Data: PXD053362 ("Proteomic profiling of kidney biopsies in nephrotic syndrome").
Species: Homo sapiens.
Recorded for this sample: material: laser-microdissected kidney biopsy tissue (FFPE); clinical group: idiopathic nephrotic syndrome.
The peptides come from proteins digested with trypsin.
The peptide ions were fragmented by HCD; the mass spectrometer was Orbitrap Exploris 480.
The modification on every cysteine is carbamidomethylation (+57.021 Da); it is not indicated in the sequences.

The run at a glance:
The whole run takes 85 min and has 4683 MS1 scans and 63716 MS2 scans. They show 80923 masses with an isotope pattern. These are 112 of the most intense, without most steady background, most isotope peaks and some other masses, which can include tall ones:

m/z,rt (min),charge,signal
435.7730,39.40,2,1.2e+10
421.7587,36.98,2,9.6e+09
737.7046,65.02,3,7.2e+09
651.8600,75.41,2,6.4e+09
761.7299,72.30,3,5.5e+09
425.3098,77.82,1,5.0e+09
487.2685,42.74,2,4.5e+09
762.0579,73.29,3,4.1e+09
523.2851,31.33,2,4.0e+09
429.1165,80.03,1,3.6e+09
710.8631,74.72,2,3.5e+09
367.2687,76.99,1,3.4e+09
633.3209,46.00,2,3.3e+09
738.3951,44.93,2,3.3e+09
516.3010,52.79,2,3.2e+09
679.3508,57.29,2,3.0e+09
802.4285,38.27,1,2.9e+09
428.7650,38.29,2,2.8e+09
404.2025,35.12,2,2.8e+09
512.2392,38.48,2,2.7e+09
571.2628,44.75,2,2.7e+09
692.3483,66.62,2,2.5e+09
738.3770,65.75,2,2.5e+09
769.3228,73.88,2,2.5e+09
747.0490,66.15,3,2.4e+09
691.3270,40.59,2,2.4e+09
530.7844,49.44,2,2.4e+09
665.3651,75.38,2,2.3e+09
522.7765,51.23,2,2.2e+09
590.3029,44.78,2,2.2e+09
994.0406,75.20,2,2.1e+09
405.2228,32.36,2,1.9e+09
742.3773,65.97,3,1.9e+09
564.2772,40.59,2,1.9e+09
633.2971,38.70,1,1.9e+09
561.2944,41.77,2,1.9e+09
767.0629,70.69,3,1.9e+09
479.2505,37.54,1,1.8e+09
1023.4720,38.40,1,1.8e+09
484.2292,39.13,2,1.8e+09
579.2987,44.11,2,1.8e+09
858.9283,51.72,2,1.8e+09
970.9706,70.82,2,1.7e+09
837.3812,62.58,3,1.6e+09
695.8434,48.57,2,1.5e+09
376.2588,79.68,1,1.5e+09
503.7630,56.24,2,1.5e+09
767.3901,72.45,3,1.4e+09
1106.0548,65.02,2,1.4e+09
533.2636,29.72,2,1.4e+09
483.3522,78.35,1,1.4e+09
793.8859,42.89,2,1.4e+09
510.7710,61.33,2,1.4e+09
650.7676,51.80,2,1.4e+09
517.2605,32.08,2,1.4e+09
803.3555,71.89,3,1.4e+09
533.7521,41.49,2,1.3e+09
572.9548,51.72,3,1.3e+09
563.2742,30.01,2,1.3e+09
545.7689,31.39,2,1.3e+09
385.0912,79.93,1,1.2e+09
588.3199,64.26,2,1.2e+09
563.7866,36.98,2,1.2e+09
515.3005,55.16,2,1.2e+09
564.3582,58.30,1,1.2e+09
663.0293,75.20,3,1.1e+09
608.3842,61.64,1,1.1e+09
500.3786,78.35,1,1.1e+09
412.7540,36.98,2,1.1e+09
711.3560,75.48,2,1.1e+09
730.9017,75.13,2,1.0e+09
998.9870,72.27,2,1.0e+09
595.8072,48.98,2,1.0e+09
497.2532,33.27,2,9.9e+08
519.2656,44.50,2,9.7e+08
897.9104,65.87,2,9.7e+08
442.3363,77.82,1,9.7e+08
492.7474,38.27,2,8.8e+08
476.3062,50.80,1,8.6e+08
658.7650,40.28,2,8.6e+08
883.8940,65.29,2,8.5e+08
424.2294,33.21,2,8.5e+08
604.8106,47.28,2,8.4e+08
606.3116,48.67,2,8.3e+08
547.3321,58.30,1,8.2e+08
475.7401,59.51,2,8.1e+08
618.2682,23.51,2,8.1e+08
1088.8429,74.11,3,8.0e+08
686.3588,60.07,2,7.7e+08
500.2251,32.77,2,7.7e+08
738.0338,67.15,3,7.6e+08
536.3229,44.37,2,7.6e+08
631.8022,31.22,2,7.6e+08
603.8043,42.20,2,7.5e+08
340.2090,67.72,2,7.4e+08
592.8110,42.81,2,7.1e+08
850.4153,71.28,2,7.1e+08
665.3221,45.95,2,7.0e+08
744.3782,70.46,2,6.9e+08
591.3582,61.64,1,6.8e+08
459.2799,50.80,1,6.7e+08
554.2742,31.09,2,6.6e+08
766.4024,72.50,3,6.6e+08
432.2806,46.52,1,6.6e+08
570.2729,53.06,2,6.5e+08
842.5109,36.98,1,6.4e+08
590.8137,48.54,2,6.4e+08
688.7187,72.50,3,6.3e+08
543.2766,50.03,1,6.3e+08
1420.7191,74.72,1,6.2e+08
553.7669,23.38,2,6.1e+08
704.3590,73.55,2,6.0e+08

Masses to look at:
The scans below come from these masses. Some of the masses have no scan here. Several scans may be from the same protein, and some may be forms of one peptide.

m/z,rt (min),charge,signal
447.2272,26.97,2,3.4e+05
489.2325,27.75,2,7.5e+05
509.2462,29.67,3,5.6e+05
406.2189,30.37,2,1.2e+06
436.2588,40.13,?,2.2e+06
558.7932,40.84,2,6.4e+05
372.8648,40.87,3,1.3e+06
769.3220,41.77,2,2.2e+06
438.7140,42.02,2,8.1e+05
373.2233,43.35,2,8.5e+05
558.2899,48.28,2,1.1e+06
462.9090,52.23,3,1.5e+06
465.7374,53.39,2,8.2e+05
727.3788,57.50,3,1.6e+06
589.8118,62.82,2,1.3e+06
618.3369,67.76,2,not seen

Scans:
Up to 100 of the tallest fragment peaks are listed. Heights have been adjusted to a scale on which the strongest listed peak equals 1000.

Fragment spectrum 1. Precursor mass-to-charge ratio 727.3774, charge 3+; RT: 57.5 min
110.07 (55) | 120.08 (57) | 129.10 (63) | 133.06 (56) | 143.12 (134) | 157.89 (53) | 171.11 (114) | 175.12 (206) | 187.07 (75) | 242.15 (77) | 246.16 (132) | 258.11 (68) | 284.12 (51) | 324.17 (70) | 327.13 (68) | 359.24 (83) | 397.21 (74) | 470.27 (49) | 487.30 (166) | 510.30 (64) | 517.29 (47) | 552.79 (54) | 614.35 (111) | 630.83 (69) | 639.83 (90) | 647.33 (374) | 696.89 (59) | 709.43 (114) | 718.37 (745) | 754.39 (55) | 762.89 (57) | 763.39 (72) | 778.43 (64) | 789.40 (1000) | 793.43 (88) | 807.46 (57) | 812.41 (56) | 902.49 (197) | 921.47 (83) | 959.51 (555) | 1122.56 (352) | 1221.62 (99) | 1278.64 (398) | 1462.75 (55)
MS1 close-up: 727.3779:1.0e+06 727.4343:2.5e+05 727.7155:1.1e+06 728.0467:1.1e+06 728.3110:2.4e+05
Peptide: AGESVLVHGASGGVGLAACQIAR
ID confidence: high
From: Quinone oxidoreductase (CRYZ, Q08257)
Fragment assignments: 110.07 [immonium H], 143.12 [internal-GL-CO], 171.11 [internal-GL], 175.12 [y1], 187.07 [internal-GE], 242.15 [internal-QI], 246.16 [y2], 258.11 [b3], 324.17 [y5^2], 327.13 [b4-H2O], 359.24 [y3], 397.21 [b8^2], 470.27 [y4-NH3], 487.30 [y4], 630.83 [b15-H2O^2], 639.83 [b15^2], 647.33 [y5], 718.37 [y6], 762.89 [y16^2], 763.39 [y16^2 M+1], 789.40 [y7], 793.43 [b8], 812.41 [y17^2], 902.49 [y8], 921.47 [b10], 959.51 [y9], 1122.56 [b13], 1221.62 [b14], 1278.64 [b15], 1462.75 [b17]

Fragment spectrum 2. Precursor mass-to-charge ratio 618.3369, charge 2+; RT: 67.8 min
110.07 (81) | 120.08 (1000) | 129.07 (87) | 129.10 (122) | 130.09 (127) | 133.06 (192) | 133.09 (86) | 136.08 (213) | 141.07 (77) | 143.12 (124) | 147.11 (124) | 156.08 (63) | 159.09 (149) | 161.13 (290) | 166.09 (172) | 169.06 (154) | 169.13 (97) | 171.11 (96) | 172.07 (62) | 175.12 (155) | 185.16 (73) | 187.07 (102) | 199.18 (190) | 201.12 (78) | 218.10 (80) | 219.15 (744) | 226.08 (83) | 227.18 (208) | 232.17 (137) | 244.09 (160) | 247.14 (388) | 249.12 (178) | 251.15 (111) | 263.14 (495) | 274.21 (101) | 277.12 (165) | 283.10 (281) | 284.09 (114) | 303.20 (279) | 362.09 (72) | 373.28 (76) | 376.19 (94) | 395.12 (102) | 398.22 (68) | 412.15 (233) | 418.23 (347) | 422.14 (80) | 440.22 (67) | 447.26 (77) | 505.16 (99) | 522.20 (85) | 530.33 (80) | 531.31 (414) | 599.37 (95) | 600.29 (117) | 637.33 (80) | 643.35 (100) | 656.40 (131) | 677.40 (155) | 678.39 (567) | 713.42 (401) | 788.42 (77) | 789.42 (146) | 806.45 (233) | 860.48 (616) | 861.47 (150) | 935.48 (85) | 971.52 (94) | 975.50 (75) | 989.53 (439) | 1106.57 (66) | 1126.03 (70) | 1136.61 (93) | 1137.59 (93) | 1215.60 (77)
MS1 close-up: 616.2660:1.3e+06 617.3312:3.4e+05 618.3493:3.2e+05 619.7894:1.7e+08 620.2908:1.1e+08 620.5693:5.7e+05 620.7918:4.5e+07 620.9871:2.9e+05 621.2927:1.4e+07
Peptide: unassigned

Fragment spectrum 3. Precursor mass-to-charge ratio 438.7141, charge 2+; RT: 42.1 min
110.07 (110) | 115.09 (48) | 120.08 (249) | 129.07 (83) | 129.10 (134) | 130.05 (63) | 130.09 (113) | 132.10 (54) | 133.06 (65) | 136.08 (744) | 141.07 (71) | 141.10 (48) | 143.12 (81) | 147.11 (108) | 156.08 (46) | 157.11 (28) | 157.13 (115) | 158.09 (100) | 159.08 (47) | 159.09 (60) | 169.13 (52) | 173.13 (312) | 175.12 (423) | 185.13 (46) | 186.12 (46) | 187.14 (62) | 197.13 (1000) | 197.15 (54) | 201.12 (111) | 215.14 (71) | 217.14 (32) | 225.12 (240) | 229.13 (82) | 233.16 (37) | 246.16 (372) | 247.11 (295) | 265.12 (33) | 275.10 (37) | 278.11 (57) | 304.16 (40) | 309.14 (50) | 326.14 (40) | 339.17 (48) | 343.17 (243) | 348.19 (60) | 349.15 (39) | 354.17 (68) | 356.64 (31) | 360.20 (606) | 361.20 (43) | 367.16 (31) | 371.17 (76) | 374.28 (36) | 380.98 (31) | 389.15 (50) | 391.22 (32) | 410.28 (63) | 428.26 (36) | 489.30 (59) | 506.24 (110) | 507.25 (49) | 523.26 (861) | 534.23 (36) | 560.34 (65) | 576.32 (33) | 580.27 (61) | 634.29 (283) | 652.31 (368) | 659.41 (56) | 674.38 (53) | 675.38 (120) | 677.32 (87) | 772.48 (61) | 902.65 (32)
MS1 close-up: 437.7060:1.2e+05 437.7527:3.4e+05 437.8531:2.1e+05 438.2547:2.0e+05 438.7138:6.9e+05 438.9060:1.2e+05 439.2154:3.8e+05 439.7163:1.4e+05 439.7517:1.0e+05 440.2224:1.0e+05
Peptide: (pyro)-QLEYNAR
ID confidence: high
From: Plakophilin-1 (PKP1, Q13835)
Fragment assignments: 136.08 [immonium Y], 157.11 [y1-H2O], 158.09 [y1-NH3], 175.12 [y1], 197.13 [a2], 225.12 [b2], 229.13 [y2-NH3], 246.16 [y2], 278.11 [internal-YN], 343.17 [y3-NH3], 354.17 [b3], 360.20 [y3], 506.24 [y4-NH3], 523.26 [y4], 634.29 [y5-H2O], 652.31 [y5]

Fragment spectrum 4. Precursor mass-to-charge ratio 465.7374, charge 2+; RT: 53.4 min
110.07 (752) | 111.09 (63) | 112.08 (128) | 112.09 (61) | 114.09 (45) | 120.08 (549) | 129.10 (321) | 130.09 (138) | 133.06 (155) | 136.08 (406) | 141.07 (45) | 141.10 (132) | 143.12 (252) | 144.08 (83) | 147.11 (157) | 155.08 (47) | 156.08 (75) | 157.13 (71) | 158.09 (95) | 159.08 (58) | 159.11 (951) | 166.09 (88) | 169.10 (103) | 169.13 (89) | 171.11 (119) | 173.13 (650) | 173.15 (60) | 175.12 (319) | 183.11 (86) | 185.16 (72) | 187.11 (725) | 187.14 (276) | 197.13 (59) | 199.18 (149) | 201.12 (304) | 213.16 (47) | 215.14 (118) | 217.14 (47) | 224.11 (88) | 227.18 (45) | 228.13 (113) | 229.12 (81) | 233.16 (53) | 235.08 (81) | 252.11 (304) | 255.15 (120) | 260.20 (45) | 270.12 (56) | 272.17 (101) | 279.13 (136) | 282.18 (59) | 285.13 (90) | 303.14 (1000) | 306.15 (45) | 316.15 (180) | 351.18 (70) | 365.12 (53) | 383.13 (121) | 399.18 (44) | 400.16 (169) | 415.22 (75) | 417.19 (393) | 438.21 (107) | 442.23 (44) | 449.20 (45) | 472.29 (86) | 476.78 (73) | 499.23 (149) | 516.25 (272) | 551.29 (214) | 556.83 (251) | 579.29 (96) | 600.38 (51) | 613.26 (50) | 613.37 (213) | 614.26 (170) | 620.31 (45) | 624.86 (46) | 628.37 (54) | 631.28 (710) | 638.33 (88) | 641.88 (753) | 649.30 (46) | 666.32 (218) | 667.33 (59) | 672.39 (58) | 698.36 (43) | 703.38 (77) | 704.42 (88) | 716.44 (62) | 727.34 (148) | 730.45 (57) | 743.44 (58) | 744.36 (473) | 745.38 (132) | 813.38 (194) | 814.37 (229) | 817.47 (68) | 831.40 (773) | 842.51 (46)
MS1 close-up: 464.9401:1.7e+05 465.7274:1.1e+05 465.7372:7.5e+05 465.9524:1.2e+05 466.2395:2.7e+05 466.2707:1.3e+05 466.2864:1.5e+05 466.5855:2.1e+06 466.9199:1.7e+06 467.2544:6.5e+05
Peptide: VSLDVNHF
ID confidence: high
From: Heat shock protein beta-1 (HSPB1, P04792)
Fragment assignments: 110.07 [immonium H], 120.08 [immonium F], 159.11 [a2], 166.09 [y1], 169.10 [b2-H2O], 173.13 [internal-SL-CO], 183.11 [internal-SL-H2O], 187.11 [b2], 201.12 [internal-SL], 224.11 [internal-NH-CO], 229.12 [internal-LD], 252.11 [internal-NH], 282.18 [b3-H2O], 285.13 [y2-H2O], 303.14 [y2], 316.15 [y5^2], 351.18 [internal-VNH], 399.18 [y3-H2O], 400.16 [y3-NH3], 415.22 [b4], 417.19 [y3], 442.23 [internal-LDVN], 499.23 [y4-NH3], 516.25 [y4], 613.26 [y5-H2O], 614.26 [y5-NH3], 631.28 [y5], 727.34 [y6-NH3], 744.36 [y6], 813.38 [y7-H2O], 814.37 [y7-NH3], 831.40 [y7]

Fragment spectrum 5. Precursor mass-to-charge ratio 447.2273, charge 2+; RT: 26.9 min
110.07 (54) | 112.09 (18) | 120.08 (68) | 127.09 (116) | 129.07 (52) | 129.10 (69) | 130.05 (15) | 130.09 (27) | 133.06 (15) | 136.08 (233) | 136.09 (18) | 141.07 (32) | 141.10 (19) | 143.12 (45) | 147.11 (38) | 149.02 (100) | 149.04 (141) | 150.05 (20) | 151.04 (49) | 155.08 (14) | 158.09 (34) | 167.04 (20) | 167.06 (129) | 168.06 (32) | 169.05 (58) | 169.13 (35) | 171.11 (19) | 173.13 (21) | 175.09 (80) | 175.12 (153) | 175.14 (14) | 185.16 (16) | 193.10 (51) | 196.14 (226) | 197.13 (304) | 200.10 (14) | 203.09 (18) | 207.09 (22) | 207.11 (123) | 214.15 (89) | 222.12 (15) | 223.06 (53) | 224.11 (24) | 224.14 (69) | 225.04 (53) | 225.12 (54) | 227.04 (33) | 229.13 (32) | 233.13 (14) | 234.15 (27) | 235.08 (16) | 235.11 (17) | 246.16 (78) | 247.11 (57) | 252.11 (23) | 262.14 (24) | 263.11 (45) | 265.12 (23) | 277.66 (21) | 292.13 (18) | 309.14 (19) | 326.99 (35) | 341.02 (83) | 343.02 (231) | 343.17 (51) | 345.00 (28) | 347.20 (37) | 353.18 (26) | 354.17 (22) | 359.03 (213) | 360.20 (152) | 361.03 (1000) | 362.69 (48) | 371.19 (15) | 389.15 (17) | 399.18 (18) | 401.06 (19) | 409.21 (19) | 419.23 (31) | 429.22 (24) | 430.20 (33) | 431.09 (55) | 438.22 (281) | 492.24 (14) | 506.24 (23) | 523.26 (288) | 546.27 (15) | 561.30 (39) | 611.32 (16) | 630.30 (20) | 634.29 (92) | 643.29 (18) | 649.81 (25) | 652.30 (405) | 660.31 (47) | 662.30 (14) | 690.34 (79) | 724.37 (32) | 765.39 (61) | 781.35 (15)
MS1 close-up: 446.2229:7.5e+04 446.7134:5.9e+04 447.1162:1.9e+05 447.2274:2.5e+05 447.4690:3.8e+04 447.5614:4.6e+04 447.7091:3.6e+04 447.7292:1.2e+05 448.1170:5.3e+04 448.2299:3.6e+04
Compared with scan 3, this peptide measures about 17.03 Da heavier. Recurring here: that scan's y1, y2, y3, y4 and y5. Shifted by that mass: scan 3's b3 to 371.19.
Peptide: QLEYNAR
ID confidence: high
From: Plakophilin-1 (PKP1, Q13835)
Fragment assignments: 112.09 [immonium R-NH3], 136.08 [immonium Y], 158.09 [y1-NH3], 175.12 [y1], 214.15 [a2], 224.14 [b2-H2O], 225.12 [b2-NH3], 229.13 [y2-NH3], 246.16 [y2], 343.17 [y3-NH3], 353.18 [b3-H2O], 354.17 [b3-NH3], 360.20 [y3], 371.19 [b3], 438.22 [parent-H2O^2], 506.24 [y4-NH3], 523.26 [y4], 634.29 [y5-H2O], 652.30 [y5], 765.39 [y6]

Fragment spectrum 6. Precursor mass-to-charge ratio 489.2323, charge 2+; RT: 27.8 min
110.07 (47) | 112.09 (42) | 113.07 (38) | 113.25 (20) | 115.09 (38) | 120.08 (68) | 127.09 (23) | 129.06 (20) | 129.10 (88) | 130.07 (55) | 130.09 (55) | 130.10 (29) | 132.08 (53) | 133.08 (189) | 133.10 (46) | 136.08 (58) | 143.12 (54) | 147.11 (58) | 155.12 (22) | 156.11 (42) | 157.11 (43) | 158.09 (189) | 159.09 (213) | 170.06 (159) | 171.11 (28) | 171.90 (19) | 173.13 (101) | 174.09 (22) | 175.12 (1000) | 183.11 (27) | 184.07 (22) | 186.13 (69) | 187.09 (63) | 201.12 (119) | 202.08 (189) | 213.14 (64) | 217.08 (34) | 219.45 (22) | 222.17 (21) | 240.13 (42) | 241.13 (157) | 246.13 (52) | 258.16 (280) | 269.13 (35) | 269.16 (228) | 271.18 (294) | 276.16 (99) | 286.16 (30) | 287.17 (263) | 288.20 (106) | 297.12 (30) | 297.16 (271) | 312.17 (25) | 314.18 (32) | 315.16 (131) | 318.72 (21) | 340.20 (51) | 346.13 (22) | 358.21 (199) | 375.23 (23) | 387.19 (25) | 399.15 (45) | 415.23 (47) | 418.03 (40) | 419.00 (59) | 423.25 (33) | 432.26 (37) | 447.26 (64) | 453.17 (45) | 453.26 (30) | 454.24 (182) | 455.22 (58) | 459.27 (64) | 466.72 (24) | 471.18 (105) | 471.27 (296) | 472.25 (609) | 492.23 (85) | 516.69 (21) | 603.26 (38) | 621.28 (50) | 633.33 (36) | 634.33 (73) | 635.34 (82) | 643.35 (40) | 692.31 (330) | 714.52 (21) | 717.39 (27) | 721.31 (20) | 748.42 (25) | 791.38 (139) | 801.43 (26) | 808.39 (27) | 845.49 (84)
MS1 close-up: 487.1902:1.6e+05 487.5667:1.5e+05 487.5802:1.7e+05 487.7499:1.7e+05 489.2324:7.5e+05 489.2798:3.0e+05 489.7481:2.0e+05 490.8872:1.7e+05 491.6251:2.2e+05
Peptide: WVAESEEK
ID confidence: fairly high
From: N-acetyltransferase 8 (NAT8, Q9UHE5) (or a close relative)
Fragment assignments: 129.10 [y1-H2O], 130.09 [y1-NH3], 147.11 [y1], 159.09 [immonium W], 258.16 [a2], 276.16 [y2], 286.16 [b2], 492.23 [y4], 603.26 [y5-H2O], 621.28 [y5], 692.31 [y6], 791.38 [y7]

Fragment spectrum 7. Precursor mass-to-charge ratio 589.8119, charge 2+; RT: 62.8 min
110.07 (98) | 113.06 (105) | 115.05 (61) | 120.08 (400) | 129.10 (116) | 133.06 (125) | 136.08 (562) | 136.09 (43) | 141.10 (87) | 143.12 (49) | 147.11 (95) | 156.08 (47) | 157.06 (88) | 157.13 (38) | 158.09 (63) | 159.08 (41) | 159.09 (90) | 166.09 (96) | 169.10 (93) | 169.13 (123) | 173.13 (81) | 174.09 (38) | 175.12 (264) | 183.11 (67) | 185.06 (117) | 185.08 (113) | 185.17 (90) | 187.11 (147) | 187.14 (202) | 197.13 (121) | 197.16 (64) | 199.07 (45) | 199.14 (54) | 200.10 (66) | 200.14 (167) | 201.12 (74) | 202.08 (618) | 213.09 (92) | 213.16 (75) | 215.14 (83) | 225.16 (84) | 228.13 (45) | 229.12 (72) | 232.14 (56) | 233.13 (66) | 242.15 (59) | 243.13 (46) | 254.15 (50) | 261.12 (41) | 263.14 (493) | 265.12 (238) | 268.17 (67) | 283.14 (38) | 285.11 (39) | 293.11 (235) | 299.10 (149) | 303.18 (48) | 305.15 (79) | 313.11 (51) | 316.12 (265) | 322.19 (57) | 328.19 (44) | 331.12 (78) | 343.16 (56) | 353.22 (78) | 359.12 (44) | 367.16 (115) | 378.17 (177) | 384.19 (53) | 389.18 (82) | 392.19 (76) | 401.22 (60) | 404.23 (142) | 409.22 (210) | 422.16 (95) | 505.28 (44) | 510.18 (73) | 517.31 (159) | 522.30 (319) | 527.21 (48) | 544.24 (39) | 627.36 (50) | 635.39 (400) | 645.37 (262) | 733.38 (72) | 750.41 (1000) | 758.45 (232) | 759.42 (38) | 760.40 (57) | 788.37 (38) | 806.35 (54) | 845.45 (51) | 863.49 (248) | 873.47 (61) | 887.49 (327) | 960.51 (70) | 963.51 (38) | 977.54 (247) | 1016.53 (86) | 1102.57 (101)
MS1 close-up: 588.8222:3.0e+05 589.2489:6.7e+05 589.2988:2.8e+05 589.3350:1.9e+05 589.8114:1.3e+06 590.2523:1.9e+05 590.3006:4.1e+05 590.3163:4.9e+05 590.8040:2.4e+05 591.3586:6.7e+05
Peptide: SNNIDIISFR
ID confidence: high
From: Alanine--glyoxylate aminotransferase 2, mitochondrial (AGXT2, Q9BYV1)
Fragment assignments: 120.08 [immonium F], 158.09 [y1-NH3], 174.09 [a2], 175.12 [y1], 185.06 [b2-NH3], 202.08 [b2], 299.10 [b3-NH3], 316.12 [b3], 322.19 [y2], 343.16 [internal-NID], 392.19 [y3-NH3], 409.22 [y3], 505.28 [y4-NH3], 522.30 [y4], 527.21 [b5-NH3], 544.24 [b5], 635.39 [y5], 733.38 [y6-NH3], 750.41 [y6], 863.49 [y7], 960.51 [y8-NH3], 977.54 [y8]

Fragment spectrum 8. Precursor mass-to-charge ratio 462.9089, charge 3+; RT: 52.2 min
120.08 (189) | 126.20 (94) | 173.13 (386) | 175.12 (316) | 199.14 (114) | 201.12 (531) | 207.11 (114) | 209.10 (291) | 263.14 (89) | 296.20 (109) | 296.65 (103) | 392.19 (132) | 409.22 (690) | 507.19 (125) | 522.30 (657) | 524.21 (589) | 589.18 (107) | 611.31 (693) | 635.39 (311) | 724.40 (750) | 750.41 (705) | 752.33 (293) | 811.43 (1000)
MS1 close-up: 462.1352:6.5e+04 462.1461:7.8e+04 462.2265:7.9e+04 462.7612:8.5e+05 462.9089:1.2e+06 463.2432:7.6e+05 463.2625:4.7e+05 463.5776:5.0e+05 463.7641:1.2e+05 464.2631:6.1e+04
Compared with scan 7, the neutral mass is about 208.10 Da heavier. Shared peaks include that scan's y1, y3, y4, y5 and y6. Moved by the same mass: that scan's b5 to 752.33 (b7 here).
Peptide: AHSNNIDIISFR
ID confidence: high
From: Alanine--glyoxylate aminotransferase 2, mitochondrial (AGXT2, Q9BYV1)
Fragment assignments: 120.08 [immonium F], 173.13 [internal-IS-CO], 175.12 [y1], 201.12 [internal-IS], 209.10 [b2], 392.19 [y3-NH3], 409.22 [y3], 507.19 [b5-NH3], 522.30 [y4], 635.39 [y5], 750.41 [y6], 752.33 [b7]

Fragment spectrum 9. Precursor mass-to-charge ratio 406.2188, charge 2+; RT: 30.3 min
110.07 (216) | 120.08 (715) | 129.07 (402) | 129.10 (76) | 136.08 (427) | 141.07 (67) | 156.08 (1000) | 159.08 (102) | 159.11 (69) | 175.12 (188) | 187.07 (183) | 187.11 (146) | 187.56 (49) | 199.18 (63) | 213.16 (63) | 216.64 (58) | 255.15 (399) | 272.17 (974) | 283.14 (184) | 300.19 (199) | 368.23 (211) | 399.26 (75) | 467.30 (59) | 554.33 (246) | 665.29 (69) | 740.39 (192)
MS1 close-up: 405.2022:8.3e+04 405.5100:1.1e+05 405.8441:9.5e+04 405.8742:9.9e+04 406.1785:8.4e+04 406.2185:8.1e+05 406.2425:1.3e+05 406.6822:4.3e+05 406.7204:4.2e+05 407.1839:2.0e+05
Peptide: AGESVLVH
ID confidence: high
From: Quinone oxidoreductase (CRYZ, Q08257)
Fragment assignments: 110.07 [immonium H], 129.07 [b2], 156.08 [y1], 159.08 [internal-GE-CO], 159.11 [internal-SV-CO], 187.07 [internal-GE], 187.11 [internal-SV], 255.15 [y2], 300.19 [internal-SVL], 368.23 [y3], 467.30 [y4], 554.33 [y5], 740.39 [y7]

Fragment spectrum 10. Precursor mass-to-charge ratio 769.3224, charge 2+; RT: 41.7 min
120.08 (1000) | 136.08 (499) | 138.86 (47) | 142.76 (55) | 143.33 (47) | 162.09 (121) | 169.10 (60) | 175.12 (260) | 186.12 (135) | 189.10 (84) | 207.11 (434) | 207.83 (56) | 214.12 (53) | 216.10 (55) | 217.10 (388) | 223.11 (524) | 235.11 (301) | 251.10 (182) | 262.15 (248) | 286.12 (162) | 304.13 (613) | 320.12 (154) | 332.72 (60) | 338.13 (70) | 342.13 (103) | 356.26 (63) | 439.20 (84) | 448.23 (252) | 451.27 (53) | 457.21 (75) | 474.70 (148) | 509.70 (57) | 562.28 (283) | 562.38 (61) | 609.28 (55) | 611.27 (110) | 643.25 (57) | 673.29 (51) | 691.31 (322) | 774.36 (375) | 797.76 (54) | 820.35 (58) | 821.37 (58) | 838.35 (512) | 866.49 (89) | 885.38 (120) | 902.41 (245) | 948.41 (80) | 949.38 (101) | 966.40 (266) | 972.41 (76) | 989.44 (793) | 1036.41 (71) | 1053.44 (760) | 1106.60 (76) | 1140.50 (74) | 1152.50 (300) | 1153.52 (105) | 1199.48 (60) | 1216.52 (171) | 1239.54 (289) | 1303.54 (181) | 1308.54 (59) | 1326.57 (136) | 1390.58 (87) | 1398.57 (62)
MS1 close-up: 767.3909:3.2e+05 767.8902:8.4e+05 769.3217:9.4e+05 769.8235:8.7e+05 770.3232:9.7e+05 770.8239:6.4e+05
Peptide: FSSYSQM(ox)ENWSR
ID confidence: high
From: Plakophilin-1 (PKP1, Q13835)
Fragment assignments: 120.08 [immonium F], 136.08 [immonium Y], 175.12 [y1], 207.11 [a2], 216.10 [internal-SQ], 217.10 [b2-H2O], 223.11 [internal-SY-CO], 235.11 [b2], 251.10 [internal-SY], 262.15 [y2], 304.13 [b3-H2O], 448.23 [y3], 474.70 [y7-H2O^2], 562.28 [y4], 673.29 [y5-H2O], 691.31 [y5], 774.36 [y6-CH4SO], 820.35 [y6-H2O], 838.35 [y6], 902.41 [y7-CH4SO], 948.41 [y7-H2O], 949.38 [y7-NH3], 966.40 [y7], 989.44 [y8-CH4SO], 1036.41 [y8-NH3], 1053.44 [y8], 1199.48 [y9-NH3], 1216.52 [y9], 1239.54 [y10-CH4SO], 1303.54 [y10], 1326.57 [y11-CH4SO], 1390.58 [y11]

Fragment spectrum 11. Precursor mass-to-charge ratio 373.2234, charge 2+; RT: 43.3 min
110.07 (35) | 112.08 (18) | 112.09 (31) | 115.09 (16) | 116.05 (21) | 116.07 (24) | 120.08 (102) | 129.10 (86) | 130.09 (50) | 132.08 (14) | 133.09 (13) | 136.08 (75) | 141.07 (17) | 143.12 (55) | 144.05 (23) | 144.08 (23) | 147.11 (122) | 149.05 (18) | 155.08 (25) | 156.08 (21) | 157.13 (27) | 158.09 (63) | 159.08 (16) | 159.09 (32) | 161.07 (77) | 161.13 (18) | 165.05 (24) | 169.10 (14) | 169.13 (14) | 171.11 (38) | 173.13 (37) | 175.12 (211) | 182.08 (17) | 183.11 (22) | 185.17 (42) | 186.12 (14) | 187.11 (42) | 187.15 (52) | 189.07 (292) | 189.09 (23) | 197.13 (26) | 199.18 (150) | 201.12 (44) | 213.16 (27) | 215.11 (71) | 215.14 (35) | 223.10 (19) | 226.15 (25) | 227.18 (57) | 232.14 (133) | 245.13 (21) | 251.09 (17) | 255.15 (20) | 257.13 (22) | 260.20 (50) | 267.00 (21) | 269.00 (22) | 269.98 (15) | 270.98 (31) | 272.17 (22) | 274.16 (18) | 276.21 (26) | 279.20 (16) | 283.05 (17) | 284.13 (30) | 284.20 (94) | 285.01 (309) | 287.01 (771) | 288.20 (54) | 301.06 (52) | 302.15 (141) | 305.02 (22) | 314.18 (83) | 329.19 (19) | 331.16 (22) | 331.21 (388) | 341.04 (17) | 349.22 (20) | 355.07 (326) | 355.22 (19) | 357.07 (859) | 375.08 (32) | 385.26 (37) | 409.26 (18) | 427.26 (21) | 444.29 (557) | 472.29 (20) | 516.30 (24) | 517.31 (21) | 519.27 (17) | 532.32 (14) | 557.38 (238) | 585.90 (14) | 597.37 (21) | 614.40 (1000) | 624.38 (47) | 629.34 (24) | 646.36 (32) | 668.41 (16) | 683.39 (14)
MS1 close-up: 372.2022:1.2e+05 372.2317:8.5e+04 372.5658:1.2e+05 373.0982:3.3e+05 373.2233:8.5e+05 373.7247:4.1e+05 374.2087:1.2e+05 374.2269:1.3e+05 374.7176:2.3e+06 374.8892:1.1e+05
Peptide: MGLLVGR
ID confidence: high
From: Alanine--glyoxylate aminotransferase 2, mitochondrial (AGXT2, Q9BYV1)
Fragment assignments: 112.09 [immonium R-NH3], 143.12 [internal-GL-CO], 158.09 [y1-NH3], 161.07 [a2], 171.11 [internal-GL], 175.12 [y1], 185.17 [internal-LV-CO], 189.07 [b2], 199.18 [internal-LL-CO], 213.16 [internal-LV], 215.11 [y2-NH3], 227.18 [internal-LL], 232.14 [y2], 274.16 [a3], 279.20 [y5^2], 284.20 [internal-GLL], 302.15 [b3], 314.18 [y3-NH3], 331.21 [y3], 427.26 [y4-NH3], 444.29 [y4], 557.38 [y5], 597.37 [y6-NH3], 614.40 [y6]

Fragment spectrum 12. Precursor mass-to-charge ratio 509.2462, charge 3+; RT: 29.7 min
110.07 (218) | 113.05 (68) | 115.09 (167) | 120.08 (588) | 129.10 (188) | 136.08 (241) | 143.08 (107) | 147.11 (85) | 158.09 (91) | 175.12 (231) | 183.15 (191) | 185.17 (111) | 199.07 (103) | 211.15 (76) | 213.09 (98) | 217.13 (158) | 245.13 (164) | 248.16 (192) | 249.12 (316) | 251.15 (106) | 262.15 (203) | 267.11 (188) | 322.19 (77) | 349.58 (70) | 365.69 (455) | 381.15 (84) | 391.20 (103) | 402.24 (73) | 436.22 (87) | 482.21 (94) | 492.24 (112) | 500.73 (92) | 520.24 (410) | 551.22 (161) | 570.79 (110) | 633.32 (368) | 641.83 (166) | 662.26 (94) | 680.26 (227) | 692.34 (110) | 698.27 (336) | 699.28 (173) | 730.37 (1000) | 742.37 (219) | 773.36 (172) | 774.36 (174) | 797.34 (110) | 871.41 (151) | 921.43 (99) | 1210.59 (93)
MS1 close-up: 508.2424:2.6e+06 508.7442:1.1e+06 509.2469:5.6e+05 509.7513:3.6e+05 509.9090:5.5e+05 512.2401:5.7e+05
Peptide: HENTSQVPLQ(deam)ESR
ID confidence: high
From: Filaggrin (FLG, P20930), a common contaminant
Fragment assignments: 110.07 [immonium H], 158.09 [y1-NH3], 175.12 [y1], 183.15 [internal-PL-CO], 211.15 [internal-PL], 245.13 [y2-NH3], 262.15 [y2], 267.11 [b2], 365.69 [y6^2], 381.15 [b3], 391.20 [y3], 482.21 [b4], 520.24 [y4], 551.22 [b5-H2O], 633.32 [y5], 680.26 [b6-NH3], 730.37 [y6]

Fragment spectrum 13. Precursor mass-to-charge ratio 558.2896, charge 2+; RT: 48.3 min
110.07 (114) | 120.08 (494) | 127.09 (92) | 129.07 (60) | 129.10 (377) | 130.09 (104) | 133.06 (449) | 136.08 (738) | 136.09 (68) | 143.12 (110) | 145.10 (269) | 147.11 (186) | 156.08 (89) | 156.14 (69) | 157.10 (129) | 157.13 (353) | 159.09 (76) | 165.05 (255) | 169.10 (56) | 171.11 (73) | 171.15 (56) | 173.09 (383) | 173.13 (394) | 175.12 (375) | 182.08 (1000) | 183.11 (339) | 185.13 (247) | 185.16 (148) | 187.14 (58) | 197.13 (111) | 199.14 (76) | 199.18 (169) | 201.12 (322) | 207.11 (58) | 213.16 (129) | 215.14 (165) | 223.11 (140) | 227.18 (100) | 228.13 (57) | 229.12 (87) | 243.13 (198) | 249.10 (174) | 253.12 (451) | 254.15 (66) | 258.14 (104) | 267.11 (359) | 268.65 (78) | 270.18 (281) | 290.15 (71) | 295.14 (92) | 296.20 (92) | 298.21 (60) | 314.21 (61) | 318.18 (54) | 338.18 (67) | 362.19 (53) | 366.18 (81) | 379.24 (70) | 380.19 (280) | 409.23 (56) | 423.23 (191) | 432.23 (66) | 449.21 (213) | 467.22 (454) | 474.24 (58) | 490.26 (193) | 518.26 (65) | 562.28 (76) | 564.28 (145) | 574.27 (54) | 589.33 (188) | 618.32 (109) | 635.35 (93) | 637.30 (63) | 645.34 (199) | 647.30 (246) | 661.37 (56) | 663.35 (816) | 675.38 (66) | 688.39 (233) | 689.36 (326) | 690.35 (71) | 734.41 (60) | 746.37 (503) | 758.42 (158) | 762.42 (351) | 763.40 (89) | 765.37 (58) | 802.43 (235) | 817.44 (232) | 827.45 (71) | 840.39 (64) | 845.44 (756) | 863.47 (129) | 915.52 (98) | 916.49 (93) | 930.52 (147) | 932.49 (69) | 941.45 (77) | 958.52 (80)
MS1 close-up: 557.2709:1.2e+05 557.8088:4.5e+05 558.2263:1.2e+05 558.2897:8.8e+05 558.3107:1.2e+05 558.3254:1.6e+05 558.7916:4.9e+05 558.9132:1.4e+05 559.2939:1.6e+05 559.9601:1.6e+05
Peptide: EHLSPVVTAY
ID confidence: high
From: Alanine--glyoxylate aminotransferase 2, mitochondrial (AGXT2, Q9BYV1)
Fragment assignments: 110.07 [immonium H], 136.08 [immonium Y], 182.08 [y1], 249.10 [b2-H2O], 253.12 [y2], 267.11 [b2], 296.20 [internal-PVV], 338.18 [internal-HLS], 380.19 [b3], 423.23 [b8-H2O^2], 432.23 [b8^2], 449.21 [b4-H2O], 467.22 [b4], 564.28 [b5], 635.35 [a6], 645.34 [b6-H2O], 663.35 [b6], 762.42 [b7], 845.44 [b8-H2O], 863.47 [b8], 916.49 [b9-H2O]

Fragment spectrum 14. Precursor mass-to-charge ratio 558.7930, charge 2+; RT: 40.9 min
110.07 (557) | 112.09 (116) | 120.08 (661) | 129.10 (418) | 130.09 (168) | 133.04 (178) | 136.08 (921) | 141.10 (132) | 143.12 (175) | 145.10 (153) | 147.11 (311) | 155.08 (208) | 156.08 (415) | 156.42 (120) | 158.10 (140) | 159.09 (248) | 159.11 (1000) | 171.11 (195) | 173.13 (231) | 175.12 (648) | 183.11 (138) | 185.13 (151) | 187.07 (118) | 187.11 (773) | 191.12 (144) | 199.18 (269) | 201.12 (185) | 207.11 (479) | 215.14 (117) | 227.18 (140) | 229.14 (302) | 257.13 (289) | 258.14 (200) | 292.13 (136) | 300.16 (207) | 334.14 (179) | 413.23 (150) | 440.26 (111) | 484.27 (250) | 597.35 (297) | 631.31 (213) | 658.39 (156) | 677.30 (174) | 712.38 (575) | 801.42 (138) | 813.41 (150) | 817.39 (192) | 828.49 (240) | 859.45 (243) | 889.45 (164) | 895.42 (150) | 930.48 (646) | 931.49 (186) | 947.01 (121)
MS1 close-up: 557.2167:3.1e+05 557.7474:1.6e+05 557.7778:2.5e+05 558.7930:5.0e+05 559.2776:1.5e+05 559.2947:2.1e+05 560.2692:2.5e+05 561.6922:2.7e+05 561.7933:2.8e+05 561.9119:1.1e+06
Peptide: SVAFDLATHR
ID confidence: high
From: Methylmalonyl-CoA mutase, mitochondrial (MMUT, P22033)
Fragment assignments: 110.07 [immonium H], 112.09 [immonium R-NH3], 120.08 [immonium F], 143.12 [internal-VA-CO], 158.10 [y1-NH3], 159.11 [a2], 171.11 [internal-VA], 175.12 [y1], 185.13 [internal-LA], 187.11 [b2], 258.14 [b3], 300.16 [internal-DLA], 334.14 [internal-AFD], 413.23 [y3], 484.27 [y4], 597.35 [y5], 712.38 [y6], 859.45 [y7], 930.48 [y8]

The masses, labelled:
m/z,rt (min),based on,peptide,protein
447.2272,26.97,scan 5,QLEYNAR,PKP1
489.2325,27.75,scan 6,WVAESEEK,NAT8 (or a close relative)
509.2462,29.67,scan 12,HENTSQVPLQ(deam)ESR,"FLG, a contaminant"
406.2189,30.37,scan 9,AGESVLVH,CRYZ
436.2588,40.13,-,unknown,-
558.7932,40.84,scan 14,SVAFDLATHR,MMUT
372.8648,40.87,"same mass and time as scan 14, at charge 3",SVAFDLATHR,MMUT
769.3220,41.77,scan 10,FSSYSQM(ox)ENWSR,PKP1
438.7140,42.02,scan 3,(pyro)-QLEYNAR,PKP1
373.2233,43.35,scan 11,MGLLVGR,AGXT2
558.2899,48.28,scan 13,EHLSPVVTAY,AGXT2
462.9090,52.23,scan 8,AHSNNIDIISFR,AGXT2
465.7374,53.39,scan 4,VSLDVNHF,HSPB1
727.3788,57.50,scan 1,AGESVLVHGASGGVGLAACQIAR,CRYZ
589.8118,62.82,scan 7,SNNIDIISFR,AGXT2
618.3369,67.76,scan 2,unknown,-

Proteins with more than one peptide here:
- Scans 1 and 9: 2 peptides of Quinone oxidoreductase (CRYZ, Q08257). These scans cover residues 148-170 of its 329 residues.
- Scans 3, 5 and 10: 2 peptides of Plakophilin-1 (PKP1, Q13835). These scans cover residues 117-128 and 496-502 of its 747 residues.
- Scans 7, 8, 11 and 13: 4 peptides of Alanine--glyoxylate aminotransferase 2, mitochondrial (AGXT2, Q9BYV1). These scans cover residues 72-81, 183-194 and 467-473 of its 514 residues.